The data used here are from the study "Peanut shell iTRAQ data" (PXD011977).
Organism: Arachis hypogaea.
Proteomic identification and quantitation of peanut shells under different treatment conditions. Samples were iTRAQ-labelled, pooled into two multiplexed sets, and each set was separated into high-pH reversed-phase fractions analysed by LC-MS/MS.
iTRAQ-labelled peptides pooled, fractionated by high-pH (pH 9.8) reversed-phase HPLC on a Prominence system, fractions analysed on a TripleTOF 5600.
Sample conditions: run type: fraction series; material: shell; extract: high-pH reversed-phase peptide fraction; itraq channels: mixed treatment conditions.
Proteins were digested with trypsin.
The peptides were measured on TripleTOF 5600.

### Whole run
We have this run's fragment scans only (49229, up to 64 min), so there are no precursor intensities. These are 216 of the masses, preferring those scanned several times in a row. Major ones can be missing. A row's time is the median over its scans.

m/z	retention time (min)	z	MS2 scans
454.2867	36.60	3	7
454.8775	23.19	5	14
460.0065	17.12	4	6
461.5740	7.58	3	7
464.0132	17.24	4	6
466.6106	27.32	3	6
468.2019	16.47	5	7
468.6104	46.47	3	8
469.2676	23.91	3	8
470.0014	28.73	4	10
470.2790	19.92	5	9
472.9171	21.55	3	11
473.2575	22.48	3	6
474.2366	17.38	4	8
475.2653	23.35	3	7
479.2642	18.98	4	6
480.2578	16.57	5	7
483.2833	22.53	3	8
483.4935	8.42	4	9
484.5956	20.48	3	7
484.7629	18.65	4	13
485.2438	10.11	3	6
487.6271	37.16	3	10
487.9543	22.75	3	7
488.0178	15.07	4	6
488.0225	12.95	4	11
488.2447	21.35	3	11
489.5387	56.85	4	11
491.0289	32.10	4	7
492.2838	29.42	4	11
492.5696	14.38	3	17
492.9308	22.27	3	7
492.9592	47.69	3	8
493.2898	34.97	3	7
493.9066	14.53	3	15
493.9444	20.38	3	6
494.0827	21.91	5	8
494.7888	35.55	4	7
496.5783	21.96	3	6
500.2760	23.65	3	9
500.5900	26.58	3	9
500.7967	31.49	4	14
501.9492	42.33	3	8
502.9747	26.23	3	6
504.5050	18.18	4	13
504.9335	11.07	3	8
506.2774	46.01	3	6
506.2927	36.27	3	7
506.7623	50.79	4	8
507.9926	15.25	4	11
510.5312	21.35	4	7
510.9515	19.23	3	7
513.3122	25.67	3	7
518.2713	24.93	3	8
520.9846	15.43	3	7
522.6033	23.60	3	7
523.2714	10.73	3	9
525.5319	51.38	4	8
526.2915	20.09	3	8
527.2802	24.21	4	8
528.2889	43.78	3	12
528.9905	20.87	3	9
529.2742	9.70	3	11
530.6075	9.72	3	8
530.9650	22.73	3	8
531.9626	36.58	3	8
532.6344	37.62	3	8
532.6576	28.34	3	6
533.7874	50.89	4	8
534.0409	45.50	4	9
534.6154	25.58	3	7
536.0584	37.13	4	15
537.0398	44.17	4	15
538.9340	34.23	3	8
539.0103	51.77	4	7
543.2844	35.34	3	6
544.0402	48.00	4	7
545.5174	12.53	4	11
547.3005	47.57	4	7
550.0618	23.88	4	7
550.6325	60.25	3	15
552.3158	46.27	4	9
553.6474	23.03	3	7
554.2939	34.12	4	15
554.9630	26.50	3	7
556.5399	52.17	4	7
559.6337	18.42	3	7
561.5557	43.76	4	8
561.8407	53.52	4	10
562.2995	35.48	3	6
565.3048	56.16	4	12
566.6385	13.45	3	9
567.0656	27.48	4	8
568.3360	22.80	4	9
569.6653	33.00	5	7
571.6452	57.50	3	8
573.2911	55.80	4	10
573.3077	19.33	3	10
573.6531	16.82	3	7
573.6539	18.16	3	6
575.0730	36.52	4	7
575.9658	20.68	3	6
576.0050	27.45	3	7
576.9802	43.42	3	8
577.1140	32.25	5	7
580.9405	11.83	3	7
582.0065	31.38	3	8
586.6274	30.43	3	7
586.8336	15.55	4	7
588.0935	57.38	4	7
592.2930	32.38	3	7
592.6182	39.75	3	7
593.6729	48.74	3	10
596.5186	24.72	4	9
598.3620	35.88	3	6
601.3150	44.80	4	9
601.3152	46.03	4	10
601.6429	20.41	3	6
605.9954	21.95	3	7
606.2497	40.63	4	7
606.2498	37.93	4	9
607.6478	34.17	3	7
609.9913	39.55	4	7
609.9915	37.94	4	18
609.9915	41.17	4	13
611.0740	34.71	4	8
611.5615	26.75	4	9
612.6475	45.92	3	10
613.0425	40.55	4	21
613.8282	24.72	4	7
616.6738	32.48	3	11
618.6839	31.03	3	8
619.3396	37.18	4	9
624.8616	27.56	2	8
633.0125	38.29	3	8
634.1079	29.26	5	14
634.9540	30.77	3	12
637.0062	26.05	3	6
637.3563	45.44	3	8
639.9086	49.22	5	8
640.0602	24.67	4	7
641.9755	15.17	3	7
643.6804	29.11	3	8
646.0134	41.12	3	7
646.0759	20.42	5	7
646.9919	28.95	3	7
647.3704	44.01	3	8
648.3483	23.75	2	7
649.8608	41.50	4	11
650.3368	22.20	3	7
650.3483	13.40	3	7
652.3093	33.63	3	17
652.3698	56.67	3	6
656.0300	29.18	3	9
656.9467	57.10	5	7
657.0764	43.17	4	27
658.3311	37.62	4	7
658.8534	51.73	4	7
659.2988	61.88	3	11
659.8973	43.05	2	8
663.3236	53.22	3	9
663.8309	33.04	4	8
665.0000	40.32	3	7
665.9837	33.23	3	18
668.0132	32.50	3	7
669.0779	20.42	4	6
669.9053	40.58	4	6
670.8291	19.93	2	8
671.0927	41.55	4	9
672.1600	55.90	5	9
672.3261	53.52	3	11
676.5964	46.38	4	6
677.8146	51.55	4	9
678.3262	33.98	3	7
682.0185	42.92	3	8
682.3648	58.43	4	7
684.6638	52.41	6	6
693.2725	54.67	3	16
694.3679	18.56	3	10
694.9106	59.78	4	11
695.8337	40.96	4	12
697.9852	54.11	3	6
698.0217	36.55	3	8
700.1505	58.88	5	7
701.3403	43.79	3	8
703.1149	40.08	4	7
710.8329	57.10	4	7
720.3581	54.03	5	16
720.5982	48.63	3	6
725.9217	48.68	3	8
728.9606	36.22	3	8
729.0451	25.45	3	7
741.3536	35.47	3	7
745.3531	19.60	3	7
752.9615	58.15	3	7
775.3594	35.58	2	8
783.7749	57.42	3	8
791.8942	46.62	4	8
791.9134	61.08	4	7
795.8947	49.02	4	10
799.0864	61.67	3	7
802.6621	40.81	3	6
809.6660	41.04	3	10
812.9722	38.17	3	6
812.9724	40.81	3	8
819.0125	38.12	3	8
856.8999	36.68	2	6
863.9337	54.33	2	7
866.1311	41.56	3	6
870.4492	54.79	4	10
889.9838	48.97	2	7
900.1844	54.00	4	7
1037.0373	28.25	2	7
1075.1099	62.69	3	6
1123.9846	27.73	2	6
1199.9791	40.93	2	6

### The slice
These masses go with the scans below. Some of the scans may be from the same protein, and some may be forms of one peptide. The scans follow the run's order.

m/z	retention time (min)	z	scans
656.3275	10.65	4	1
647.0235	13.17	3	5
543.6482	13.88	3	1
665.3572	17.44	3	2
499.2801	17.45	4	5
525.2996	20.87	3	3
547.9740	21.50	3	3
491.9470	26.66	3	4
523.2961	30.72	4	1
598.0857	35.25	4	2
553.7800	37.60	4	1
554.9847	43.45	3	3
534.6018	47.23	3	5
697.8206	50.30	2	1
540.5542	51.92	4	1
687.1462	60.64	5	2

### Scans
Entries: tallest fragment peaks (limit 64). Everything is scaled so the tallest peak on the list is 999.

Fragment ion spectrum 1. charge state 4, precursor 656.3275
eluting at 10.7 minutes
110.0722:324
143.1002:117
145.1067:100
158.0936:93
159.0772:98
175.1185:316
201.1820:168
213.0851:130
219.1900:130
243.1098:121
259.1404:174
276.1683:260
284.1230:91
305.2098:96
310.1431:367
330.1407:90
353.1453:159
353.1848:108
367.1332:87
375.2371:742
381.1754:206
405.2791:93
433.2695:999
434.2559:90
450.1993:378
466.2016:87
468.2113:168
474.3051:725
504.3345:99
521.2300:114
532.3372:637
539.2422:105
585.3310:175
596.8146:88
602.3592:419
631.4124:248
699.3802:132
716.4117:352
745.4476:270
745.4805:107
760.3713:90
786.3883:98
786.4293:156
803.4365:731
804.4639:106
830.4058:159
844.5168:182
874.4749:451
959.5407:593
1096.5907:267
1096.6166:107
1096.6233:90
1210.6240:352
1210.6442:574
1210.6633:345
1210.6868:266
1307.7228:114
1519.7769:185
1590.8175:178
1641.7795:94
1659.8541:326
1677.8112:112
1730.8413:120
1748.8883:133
Fragment matches: 110.07: immonium H; 158.09: y1-17; 159.08: int AS; 175.12: y1; 213.09: int PD; 243.11: int NQ; 259.14: y2-17; 276.17: y2; 284.12: int PDA; 305.21: cleaved tag; 310.14: int PPD; 330.14: int SNQ; 367.13: int DHN; 375.24: y3; 381.18: int PPDA; 405.28: a1; 433.27: b1; 466.20: int NVDH; 468.21: int PPDAS; 474.31: y4; 504.33: a2; 532.34: b2; 539.24: int PPDASA; 585.33: y5-17; 596.81: b8-18^2; 602.36: y5; 631.41: b3; 699.38: y6-17; 716.41: y6; 745.45: b4; 803.44: y7; 830.41: b13-18^2; 844.52: b5; 874.47: y8; 959.54: b6; 1096.62: b7; 1210.64: b8; 1307.72: b9; 1519.78: b11; 1590.82: b12; 1659.85: b13-18; 1730.84: b14-18; 1748.89: b14
Shortlist: {"(+304.21)-QVVNVDHNPPDASAASNQVVTR": "99%"}

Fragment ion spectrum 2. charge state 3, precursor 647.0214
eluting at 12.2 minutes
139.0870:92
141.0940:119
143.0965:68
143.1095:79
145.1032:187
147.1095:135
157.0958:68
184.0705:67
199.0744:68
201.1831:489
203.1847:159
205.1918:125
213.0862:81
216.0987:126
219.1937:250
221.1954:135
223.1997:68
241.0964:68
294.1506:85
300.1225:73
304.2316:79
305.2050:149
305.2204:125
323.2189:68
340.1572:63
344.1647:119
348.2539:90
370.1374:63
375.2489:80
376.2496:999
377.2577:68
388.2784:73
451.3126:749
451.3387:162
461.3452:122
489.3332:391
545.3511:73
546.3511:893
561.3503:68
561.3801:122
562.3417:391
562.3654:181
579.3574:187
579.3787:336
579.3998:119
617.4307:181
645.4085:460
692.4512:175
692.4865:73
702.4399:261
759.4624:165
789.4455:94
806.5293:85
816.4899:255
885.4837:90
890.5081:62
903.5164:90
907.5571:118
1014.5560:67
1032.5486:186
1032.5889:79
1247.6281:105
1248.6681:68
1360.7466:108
Fragment matches: 157.10: int GV; 216.10: int TN; 348.25: a1; 376.25: b1; 377.26: b1 isotope; 451.31: y1; 461.35: a2; 489.33: b2; 546.35: b3; 562.34: y2-17; 579.38: y2; 617.43: a4; 645.41: b4; 692.45: y3; 702.44: b5; 759.46: b6; 806.53: y4; 816.49: b7; 885.48: b8-18; 890.51: y5-17; 903.52: b8; 907.56: y5; 1014.56: b9-18; 1032.55: b9; 1247.63: b11; 1360.75: b12
Shortlist: {"(+304.21)-AIGVGGGSETNLQK(+304.21)": "99%"}

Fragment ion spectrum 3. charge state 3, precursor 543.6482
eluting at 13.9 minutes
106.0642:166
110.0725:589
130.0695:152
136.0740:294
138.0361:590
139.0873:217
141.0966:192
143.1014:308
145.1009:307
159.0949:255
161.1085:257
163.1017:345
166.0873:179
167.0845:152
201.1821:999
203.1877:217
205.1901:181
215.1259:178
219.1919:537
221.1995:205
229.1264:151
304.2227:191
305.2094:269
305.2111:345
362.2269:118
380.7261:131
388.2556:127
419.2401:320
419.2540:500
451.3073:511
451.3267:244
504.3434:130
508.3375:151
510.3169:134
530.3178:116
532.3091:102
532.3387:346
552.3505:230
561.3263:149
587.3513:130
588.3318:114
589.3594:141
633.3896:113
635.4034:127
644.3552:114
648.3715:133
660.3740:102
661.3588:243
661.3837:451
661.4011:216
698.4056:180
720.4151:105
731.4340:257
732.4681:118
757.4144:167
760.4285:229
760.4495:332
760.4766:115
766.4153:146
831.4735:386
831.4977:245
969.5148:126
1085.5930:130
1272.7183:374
Fragment matches: 305.21: cleaved tag; 419.25: b1; 451.33: y1; 504.34: a2; 532.34: b2; 633.39: a3; 635.40: y3-64; 644.36: b3-17; 661.38: b3; 760.45: b4; 831.50: b5
Shortlist: {"(+304.21)-NIEVAVM(+15.99)TK(+304.21)": "99%"}

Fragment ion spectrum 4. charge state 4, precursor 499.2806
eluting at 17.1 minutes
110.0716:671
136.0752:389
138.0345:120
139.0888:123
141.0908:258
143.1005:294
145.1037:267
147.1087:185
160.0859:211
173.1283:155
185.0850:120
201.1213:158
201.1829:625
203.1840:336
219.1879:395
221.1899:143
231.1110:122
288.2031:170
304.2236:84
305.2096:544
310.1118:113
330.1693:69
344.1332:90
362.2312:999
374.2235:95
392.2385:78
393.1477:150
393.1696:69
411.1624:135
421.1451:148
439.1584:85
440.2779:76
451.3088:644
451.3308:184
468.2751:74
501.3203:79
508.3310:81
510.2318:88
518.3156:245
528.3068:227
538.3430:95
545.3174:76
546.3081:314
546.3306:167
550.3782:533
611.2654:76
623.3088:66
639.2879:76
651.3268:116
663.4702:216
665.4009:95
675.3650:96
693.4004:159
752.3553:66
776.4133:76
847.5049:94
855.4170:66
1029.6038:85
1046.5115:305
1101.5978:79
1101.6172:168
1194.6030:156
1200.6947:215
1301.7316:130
Fragment matches: 110.07: immonium H; 305.21: cleaved tag; 310.11: int DGH; 330.17: int TVE; 362.23: b1; 439.16: int EDGH; 451.31: y1; 518.32: a3; 528.31: b3-18; 546.31: b3; 550.38: y2; 663.47: y3; 675.37: b4-18; 693.40: b4; 776.41: b5-18; 1101.62: y7; 1194.60: b9; 1200.69: y8; 1301.73: y9
Shortlist: {"(+304.21)-GPSFTVEDGHLVK(+304.21)": "99%"}

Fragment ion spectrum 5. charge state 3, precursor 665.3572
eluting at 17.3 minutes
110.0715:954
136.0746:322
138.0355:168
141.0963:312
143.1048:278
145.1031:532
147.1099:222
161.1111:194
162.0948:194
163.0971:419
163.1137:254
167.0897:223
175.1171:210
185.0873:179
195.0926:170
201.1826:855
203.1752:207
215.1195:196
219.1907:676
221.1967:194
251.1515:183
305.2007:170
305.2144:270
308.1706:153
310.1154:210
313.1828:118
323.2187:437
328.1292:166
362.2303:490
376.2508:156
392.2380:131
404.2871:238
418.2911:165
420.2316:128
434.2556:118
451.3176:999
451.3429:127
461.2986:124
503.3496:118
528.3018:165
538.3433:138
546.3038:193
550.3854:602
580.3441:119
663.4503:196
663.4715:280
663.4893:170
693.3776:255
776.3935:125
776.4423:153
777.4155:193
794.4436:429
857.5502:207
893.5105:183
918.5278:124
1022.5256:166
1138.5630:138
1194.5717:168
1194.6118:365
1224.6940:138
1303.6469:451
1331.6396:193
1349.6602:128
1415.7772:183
Same neutral mass as scan 4, in a different charge state and at about the same time. The peaks in common include scan 4's b1, b3, b9, y1, y2 and y3.
Fragment matches: 110.07: immonium H; 305.21: cleaved tag; 308.17: int GHL; 310.12: int DGH; 362.23: b1; 451.32: y1; 528.30: b3-18; 546.30: b3; 550.39: y2; 663.47: y3; 693.38: b4; 776.44: b5-18; 794.44: b5; 857.55: y5; 893.51: b6; 1022.53: b7; 1194.61: b9; 1303.65: a10; 1331.64: b10
Shortlist: {"(+304.21)-GPSFTVEDGHLVK(+304.21)": "99%"}

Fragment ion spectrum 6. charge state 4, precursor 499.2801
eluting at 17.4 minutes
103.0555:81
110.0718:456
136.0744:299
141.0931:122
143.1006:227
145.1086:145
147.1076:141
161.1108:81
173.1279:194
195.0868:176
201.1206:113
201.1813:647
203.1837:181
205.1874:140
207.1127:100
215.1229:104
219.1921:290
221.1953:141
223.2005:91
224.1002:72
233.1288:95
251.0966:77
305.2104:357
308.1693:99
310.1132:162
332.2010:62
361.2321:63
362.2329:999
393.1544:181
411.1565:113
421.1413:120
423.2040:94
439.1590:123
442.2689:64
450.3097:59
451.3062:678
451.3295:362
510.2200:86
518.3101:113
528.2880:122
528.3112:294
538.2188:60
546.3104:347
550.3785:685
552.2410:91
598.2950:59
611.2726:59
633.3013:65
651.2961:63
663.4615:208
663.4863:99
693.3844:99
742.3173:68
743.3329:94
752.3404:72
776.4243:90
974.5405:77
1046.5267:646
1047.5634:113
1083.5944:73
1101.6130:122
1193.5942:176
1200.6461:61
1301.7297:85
Same precursor as scan 4 and at about the same time. The peaks in common include scan 4's b1, b3, b4, y2, y3, y7 and y9.
Fragment matches: 110.07: immonium H; 305.21: cleaved tag; 308.17: int GHL; 310.11: int DGH; 362.23: b1; 439.16: int EDGH; 451.33: y1; 518.31: a3; 528.31: b3-18; 546.31: b3; 550.38: y2; 663.46: y3; 693.38: b4; 776.42: b5-18; 1083.59: y7-18; 1101.61: y7; 1200.65: y8; 1301.73: y9
Shortlist: {"(+304.21)-GPSFTVEDGHLVK(+304.21)": "99%"}

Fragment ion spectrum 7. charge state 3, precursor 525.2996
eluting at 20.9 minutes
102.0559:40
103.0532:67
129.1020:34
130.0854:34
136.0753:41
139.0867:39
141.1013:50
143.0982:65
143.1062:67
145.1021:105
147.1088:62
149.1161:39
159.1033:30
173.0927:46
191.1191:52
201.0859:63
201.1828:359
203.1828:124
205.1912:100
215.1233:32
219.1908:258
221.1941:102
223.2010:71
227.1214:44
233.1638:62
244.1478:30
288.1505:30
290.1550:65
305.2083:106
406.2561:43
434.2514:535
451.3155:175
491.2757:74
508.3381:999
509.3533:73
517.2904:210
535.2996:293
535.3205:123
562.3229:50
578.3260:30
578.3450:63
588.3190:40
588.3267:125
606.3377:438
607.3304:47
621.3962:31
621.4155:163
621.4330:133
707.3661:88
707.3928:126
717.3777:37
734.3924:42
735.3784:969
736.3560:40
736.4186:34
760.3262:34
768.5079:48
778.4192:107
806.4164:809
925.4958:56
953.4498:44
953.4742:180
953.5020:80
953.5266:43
Fragment matches: 102.06: immonium E; 173.09: int TA; 201.09: int AE; 305.21: cleaved tag; 406.26: a1; 434.25: b1; 451.32: y1; 508.34: y2; 517.29: b2-18; 535.30: b2; 578.35: a3; 588.33: b3-18; 606.34: b3; 607.33: b3 isotope; 621.42: y3; 707.39: a4; 735.38: b4; 778.42: a5; 806.42: b5
Shortlist: {"(+304.21)-ETAEAFLGK(+304.21)": "99%"}

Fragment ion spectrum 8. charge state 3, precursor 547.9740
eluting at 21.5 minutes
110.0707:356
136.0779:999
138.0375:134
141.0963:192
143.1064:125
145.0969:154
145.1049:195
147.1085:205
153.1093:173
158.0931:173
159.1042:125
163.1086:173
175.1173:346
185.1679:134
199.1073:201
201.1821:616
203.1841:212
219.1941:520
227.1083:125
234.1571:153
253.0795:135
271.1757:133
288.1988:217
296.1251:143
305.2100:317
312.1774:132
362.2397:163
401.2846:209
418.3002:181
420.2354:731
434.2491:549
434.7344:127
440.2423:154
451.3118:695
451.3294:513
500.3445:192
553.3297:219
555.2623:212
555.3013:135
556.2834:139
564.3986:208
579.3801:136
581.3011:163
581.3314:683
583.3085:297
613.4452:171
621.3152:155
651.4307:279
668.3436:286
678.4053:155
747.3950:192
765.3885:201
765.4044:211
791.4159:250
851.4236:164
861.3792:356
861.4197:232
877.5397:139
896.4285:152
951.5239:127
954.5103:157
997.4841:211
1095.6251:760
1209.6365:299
Fragment matches: 305.21: cleaved tag; 434.25: b1; 451.31: y1; 553.33: a2; 564.40: y2; 581.33: b2; 651.43: y3; 747.40: b4-18; 765.40: b4; 877.54: y5
Shortlist: {"(+304.21)-EFPSPESLK(+304.21)": "99%"}

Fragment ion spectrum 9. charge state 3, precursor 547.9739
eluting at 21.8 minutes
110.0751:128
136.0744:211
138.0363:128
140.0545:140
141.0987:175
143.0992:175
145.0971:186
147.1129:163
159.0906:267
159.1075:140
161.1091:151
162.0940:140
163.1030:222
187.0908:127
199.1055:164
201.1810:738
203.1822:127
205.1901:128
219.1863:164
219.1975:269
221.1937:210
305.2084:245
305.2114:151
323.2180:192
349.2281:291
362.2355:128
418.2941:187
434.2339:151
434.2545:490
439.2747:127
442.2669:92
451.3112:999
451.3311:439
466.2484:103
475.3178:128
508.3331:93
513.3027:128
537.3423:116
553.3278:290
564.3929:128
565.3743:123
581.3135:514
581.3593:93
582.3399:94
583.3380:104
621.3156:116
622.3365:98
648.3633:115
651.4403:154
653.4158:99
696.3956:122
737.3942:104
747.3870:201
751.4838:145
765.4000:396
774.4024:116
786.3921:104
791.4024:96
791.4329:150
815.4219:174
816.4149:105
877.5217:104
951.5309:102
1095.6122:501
The same precursor as scan 8 and at about the same time. Recurring here: scan 8's b1, b4, y1, y2, y3 and y5.
Fragment matches: 305.21: cleaved tag; 434.25: b1; 439.27: y5^2; 451.31: y1; 553.33: a2; 564.39: y2; 581.31: b2; 651.44: y3; 747.39: b4-18; 765.40: b4; 877.52: y5
Shortlist: {"(+304.21)-EFPSPESLK(+304.21)": "99%"}

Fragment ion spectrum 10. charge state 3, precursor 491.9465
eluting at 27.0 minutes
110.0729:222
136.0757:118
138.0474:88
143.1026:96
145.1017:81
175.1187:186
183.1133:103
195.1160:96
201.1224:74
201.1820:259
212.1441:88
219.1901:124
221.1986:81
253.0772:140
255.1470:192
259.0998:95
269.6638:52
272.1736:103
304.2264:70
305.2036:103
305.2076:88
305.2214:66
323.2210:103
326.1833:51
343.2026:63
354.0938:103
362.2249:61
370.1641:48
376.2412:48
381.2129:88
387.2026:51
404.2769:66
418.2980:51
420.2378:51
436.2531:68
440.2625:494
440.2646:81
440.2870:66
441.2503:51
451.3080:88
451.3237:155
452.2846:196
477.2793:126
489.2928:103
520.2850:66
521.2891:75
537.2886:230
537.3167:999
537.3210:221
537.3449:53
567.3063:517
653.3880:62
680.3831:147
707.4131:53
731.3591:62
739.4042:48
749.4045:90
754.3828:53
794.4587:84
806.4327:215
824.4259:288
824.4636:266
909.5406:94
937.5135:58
Fragment matches: 175.12: y1; 183.11: int LS-18; 195.12: int PP; 201.12: int LS; 255.15: y2-17; 272.17: y2; 305.21: cleaved tag; 326.18: y3-17; 343.20: y3; 440.26: y4; 452.28: b1; 520.29: y5-17; 537.32: y5; 567.31: b2; 680.38: b3; 707.41: y7; 749.40: b4-18; 794.46: y8; 806.43: b5-18; 824.46: b5; 909.54: a6; 937.51: b6
Shortlist: {"(+304.21)-FDLSGIPPAPR": "99%"}

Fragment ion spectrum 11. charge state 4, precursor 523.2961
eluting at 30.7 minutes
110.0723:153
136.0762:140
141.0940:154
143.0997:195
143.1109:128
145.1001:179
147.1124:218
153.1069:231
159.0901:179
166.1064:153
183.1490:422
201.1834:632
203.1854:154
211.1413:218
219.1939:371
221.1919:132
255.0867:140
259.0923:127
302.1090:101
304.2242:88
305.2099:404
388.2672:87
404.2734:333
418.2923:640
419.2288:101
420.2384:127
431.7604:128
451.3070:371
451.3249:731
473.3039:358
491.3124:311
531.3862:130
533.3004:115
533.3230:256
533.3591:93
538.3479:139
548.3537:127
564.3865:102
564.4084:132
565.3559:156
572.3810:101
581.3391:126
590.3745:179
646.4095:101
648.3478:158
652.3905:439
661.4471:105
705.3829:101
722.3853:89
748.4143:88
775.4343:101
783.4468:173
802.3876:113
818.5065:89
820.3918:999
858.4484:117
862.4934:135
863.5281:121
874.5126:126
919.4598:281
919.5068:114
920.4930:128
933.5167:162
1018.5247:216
Fragment matches: 305.21: cleaved tag; 418.29: b1; 431.76: y5^2; 451.32: y1; 533.32: b2; 565.36: y2; 648.35: b3; 652.39: y3; 705.38: b4; 802.39: b5-18; 820.39: b5; 919.46: b6; 1018.52: b7
Shortlist: {"(+304.21)-LDDGDVVPLPISNK(+304.21)": "99%"}

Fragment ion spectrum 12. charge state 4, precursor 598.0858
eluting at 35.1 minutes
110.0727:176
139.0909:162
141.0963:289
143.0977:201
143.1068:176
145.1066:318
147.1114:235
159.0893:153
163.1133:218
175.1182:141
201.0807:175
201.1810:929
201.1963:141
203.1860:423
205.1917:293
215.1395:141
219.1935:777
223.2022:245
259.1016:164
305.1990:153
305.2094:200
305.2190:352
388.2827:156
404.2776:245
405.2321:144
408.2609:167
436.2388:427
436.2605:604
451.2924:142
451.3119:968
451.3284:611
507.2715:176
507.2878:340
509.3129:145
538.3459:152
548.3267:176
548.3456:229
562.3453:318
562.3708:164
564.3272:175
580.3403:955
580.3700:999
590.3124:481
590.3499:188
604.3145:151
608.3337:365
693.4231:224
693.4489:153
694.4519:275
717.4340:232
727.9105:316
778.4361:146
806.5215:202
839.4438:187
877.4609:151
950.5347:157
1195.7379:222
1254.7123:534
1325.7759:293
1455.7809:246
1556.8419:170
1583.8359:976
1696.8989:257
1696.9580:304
Fragment matches: 305.21: cleaved tag; 408.26: a1; 436.26: b1; 451.31: y1; 507.29: b2; 548.33: int DK(+304.21); 562.35: y2-18; 580.34: a3; 580.37: y2; 590.31: b3-18; 608.33: b3; 693.45: y3; 727.91: b8^2; 806.52: y4; 1254.71: b6; 1325.78: b7; 1583.84: b9; 1696.96: b10
Shortlist: {"(+304.21)-MATVDK(+304.21)AEELLEK(+304.21)": "99%"}

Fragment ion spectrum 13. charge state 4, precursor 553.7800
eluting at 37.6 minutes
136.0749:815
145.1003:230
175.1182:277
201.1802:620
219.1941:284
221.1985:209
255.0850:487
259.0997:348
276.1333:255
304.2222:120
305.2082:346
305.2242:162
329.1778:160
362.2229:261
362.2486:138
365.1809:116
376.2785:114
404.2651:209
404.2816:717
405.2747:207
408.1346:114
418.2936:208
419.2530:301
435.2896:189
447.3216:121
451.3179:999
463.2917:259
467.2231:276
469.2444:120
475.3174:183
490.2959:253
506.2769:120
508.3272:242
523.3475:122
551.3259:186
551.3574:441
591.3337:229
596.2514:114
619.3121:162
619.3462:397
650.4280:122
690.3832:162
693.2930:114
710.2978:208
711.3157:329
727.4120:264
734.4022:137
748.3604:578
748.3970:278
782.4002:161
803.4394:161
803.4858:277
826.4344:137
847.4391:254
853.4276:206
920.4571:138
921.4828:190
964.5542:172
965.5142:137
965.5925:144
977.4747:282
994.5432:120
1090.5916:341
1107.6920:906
Fragment matches: 136.07: immonium Y; 175.12: y1; 305.21: cleaved tag; 362.22: b1; 419.25: b2; 467.22: y3; 490.30: b3; 591.33: a4; 596.25: y4; 619.35: b4; 693.29: y5-17; 710.30: y5; 748.36: b5; 847.44: b6; 853.43: y14-17^2; 920.46: y7; 977.47: y8; 994.54: b7; 1090.59: y9
Shortlist: {"(+304.21)-GGAEEVFQLGPLNEYER": "99%"}

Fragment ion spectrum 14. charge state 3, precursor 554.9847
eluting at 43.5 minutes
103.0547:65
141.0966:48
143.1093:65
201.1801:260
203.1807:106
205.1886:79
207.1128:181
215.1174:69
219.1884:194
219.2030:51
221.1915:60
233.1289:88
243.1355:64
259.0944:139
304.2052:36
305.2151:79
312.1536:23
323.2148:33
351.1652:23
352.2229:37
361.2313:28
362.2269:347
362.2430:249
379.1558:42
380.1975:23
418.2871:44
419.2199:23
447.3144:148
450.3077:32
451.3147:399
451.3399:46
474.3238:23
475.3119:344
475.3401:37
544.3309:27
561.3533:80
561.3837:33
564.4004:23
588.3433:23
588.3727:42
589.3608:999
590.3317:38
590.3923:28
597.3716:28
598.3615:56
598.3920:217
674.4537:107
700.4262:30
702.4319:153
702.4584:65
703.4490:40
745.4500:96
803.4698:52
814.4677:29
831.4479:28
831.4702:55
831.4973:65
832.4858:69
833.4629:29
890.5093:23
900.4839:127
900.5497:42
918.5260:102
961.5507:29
Fragment matches: 243.14: int LE; 305.22: cleaved tag; 362.23: b1; 447.31: a2; 451.31: y1; 475.31: b2; 561.35: a3; 589.36: b3; 598.39: y2; 674.45: a4; 702.46: b4; 745.45: y3; 814.47: b5-17; 831.50: b5; 832.49: y4; 900.48: b6-18; 918.53: b6; 961.55: y5
Shortlist: {"(+304.21)-GLNLESFFK(+304.21)": "99%"}

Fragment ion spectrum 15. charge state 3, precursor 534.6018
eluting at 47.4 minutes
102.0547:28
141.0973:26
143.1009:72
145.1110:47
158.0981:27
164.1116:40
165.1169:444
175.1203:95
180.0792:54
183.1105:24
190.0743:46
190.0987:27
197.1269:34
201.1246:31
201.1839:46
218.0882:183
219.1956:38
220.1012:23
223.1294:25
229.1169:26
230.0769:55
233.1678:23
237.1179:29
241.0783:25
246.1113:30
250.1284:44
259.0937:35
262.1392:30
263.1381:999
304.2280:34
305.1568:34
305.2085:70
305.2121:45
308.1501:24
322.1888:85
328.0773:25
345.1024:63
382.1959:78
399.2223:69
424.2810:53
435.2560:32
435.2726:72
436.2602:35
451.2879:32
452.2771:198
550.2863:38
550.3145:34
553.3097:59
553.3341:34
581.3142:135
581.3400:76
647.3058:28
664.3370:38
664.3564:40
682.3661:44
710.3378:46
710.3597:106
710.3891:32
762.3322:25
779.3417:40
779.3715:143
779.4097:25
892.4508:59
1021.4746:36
Fragment matches: 102.05: immonium E; 158.10: y1-17; 175.12: y1; 305.16: y2-17; 305.21: cleaved tag; 322.19: y2; 345.10: int N(+0.98)ND; 424.28: a1; 435.27: y3; 452.28: b1; 550.29: y4; 553.33: a2; 581.31: b2; 647.31: y5-17; 664.34: y5; 682.37: a3; 710.36: b3; 762.33: y6-17; 779.37: y6; 892.45: y7; 1021.47: y8
Shortlist: {"(+304.21)-FEELN(+0.98)NDLFR": "95%"}

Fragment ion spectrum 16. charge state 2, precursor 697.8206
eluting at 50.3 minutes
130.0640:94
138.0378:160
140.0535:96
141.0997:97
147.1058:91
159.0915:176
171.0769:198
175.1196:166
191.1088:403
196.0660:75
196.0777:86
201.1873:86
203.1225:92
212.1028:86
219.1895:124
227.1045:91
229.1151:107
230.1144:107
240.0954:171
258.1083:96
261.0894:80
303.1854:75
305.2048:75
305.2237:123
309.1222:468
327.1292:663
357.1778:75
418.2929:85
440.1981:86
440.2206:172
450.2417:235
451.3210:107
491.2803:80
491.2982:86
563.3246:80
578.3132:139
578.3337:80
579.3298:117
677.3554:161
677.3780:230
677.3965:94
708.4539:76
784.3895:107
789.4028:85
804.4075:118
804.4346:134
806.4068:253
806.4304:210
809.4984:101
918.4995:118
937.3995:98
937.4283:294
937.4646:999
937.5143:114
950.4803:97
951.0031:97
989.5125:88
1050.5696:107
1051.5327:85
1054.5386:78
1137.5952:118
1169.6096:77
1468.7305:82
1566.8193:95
Fragment matches: 171.08: b2; 175.12: y1; 230.11: a3; 240.10: b3-18; 258.11: b3; 303.19: y2; 327.13: b4-18; 357.18: int ENL; 440.22: b5-18; 450.24: y3; 563.32: y4; 677.38: y5; 789.40: y6-17; 806.41: y6; 937.46: y7; 1050.57: y8; 1137.60: y9
Shortlist: {"(+42.01)-AGSSIMENLFQR": "99%"}

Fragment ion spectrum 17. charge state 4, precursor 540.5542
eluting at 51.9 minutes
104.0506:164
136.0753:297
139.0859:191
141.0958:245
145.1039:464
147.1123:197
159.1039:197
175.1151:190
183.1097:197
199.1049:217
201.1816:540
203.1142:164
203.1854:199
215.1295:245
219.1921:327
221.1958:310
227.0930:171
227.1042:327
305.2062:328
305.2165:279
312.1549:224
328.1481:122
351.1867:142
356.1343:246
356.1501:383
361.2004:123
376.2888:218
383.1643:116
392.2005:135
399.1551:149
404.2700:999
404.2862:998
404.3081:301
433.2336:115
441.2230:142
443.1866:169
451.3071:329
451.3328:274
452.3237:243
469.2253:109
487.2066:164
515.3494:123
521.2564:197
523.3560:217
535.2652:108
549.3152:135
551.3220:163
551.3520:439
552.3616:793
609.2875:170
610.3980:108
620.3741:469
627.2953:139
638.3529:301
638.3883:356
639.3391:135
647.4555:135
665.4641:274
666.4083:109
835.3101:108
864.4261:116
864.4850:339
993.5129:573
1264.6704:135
Fragment matches: 104.05: immonium M; 305.22: cleaved tag; 356.15: int PEE; 376.29: a1; 404.29: b1; 451.31: y1; 469.23: int PEEI; 523.36: a2; 551.35: b2; 552.36: y2; 610.40: a3; 620.37: b3-18; 627.30: int PEEISA; 638.39: b3; 647.46: y3-18; 665.46: y3; 864.49: b5; 993.51: b6; 1264.67: b9
Shortlist: {"(+304.21)-VFSPEEISAMVLTK(+304.21)": "99%"}

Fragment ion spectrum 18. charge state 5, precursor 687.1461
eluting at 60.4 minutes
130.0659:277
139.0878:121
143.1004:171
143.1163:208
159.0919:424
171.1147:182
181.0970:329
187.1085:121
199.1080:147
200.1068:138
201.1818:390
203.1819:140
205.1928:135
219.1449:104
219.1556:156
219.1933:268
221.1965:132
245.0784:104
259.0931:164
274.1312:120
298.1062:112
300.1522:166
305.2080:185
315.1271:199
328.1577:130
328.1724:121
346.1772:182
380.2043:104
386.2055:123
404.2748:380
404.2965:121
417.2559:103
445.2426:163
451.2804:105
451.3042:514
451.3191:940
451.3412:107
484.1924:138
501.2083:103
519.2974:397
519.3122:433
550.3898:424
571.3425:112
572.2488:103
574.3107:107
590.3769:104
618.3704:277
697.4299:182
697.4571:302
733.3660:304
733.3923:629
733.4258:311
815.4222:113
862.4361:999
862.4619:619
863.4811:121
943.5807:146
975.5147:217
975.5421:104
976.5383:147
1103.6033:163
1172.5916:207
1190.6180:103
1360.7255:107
Fragment matches: 143.12: int VA-28; 159.09: immonium W; 171.11: int VA; 181.10: int PT-18; 187.11: int SV; 199.11: int PT; 200.11: int AQ; 245.08: int DE; 300.15: int AVE; 305.21: cleaved tag; 315.13: int AQD; 346.18: int PTF; 386.21: int QSVA; 404.27: b1; 445.24: int PTFV; 451.32: y1; 501.21: int AQDW; 519.31: b2; 550.39: y2; 571.34: y7^2; 590.38: a3; 618.37: b3; 697.46: y3; 733.39: b4; 862.44: b5; 943.58: y5; 975.54: b6; 1103.60: b7; 1172.59: b8-18; 1190.62: b8; 1360.73: b10
Shortlist: {"(+304.21)-VDVDELQSVAQDWAVEAMPTFVFVK(+304.21)": "99%"}

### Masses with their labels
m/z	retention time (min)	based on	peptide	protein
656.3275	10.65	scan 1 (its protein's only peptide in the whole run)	(+304.21)-QVVNVDHNPPDASAASNQVVTR	K Homology domain-containing protein (A0A445EFN7) (rests on one peptide)
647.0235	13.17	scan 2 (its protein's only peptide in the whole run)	(+304.21)-AIGVGGGSETNLQK(+304.21)	Glycosyltransferase (A0A444Z4G9) (rests on one peptide)
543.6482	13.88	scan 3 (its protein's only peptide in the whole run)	(+304.21)-NIEVAVM(+15.99)TK(+304.21)	Proteasome subunit alpha type (A0A445EUM0) (rests on one peptide)
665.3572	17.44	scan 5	(+304.21)-GPSFTVEDGHLVK(+304.21)	Amine oxidase (A0A445BZ60)
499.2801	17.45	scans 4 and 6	(+304.21)-GPSFTVEDGHLVK(+304.21)	Amine oxidase (A0A445BZ60)
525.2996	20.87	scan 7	(+304.21)-ETAEAFLGK(+304.21)	Luminal-binding protein (A0A444ZZY1)
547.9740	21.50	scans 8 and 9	(+304.21)-EFPSPESLK(+304.21)	Phosphoinositide phospholipase C (A0A444X231)
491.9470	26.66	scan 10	(+304.21)-FDLSGIPPAPR	Luminal-binding protein (A0A444ZZY1)
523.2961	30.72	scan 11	(+304.21)-LDDGDVVPLPISNK(+304.21)	AP-3 complex subunit delta (A0A445DX80)
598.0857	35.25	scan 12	(+304.21)-MATVDK(+304.21)AEELLEK(+304.21)	oligopeptidase A (A0A445DQ26)
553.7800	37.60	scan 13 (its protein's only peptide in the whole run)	(+304.21)-GGAEEVFQLGPLNEYER	MDH (rests on one peptide)
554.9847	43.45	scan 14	(+304.21)-GLNLESFFK(+304.21)	Phosphoinositide phospholipase C (A0A444X231)
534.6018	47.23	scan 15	(+304.21)-FEELN(+0.98)NDLFR	Luminal-binding protein (A0A444ZZY1)
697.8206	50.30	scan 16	(+42.01)-AGSSIMENLFQR	AP-3 complex subunit delta (A0A445DX80)
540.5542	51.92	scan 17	(+304.21)-VFSPEEISAMVLTK(+304.21)	Luminal-binding protein (A0A444ZZY1)
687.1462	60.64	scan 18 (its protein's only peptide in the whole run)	(+304.21)-VDVDELQSVAQDWAVEAMPTFVFVK(+304.21)	Thioredoxin domain-containing protein (A0A444WRB8) (rests on one peptide)

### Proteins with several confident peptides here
- Scans 7, 10, 15 and 17: 4 peptides of Luminal-binding protein (Ahy_B03g064609, A0A444ZZY1). These scans cover residues 145-158, 161-169, 333-342 and 490-500 of its 668 residues.
- Scans 8, 9 and 14: 2 peptides of Phosphoinositide phospholipase C (Ahy_B10g102637, A0A444X231). These scans cover residues 80-88 and 233-241 of its 615 residues.
- Scans 11 and 16: 2 peptides of AP-3 complex subunit delta (Ahy_A03g014230, A0A445DX80). These scans cover residues 2-13 and 816-829 of its 965 residues.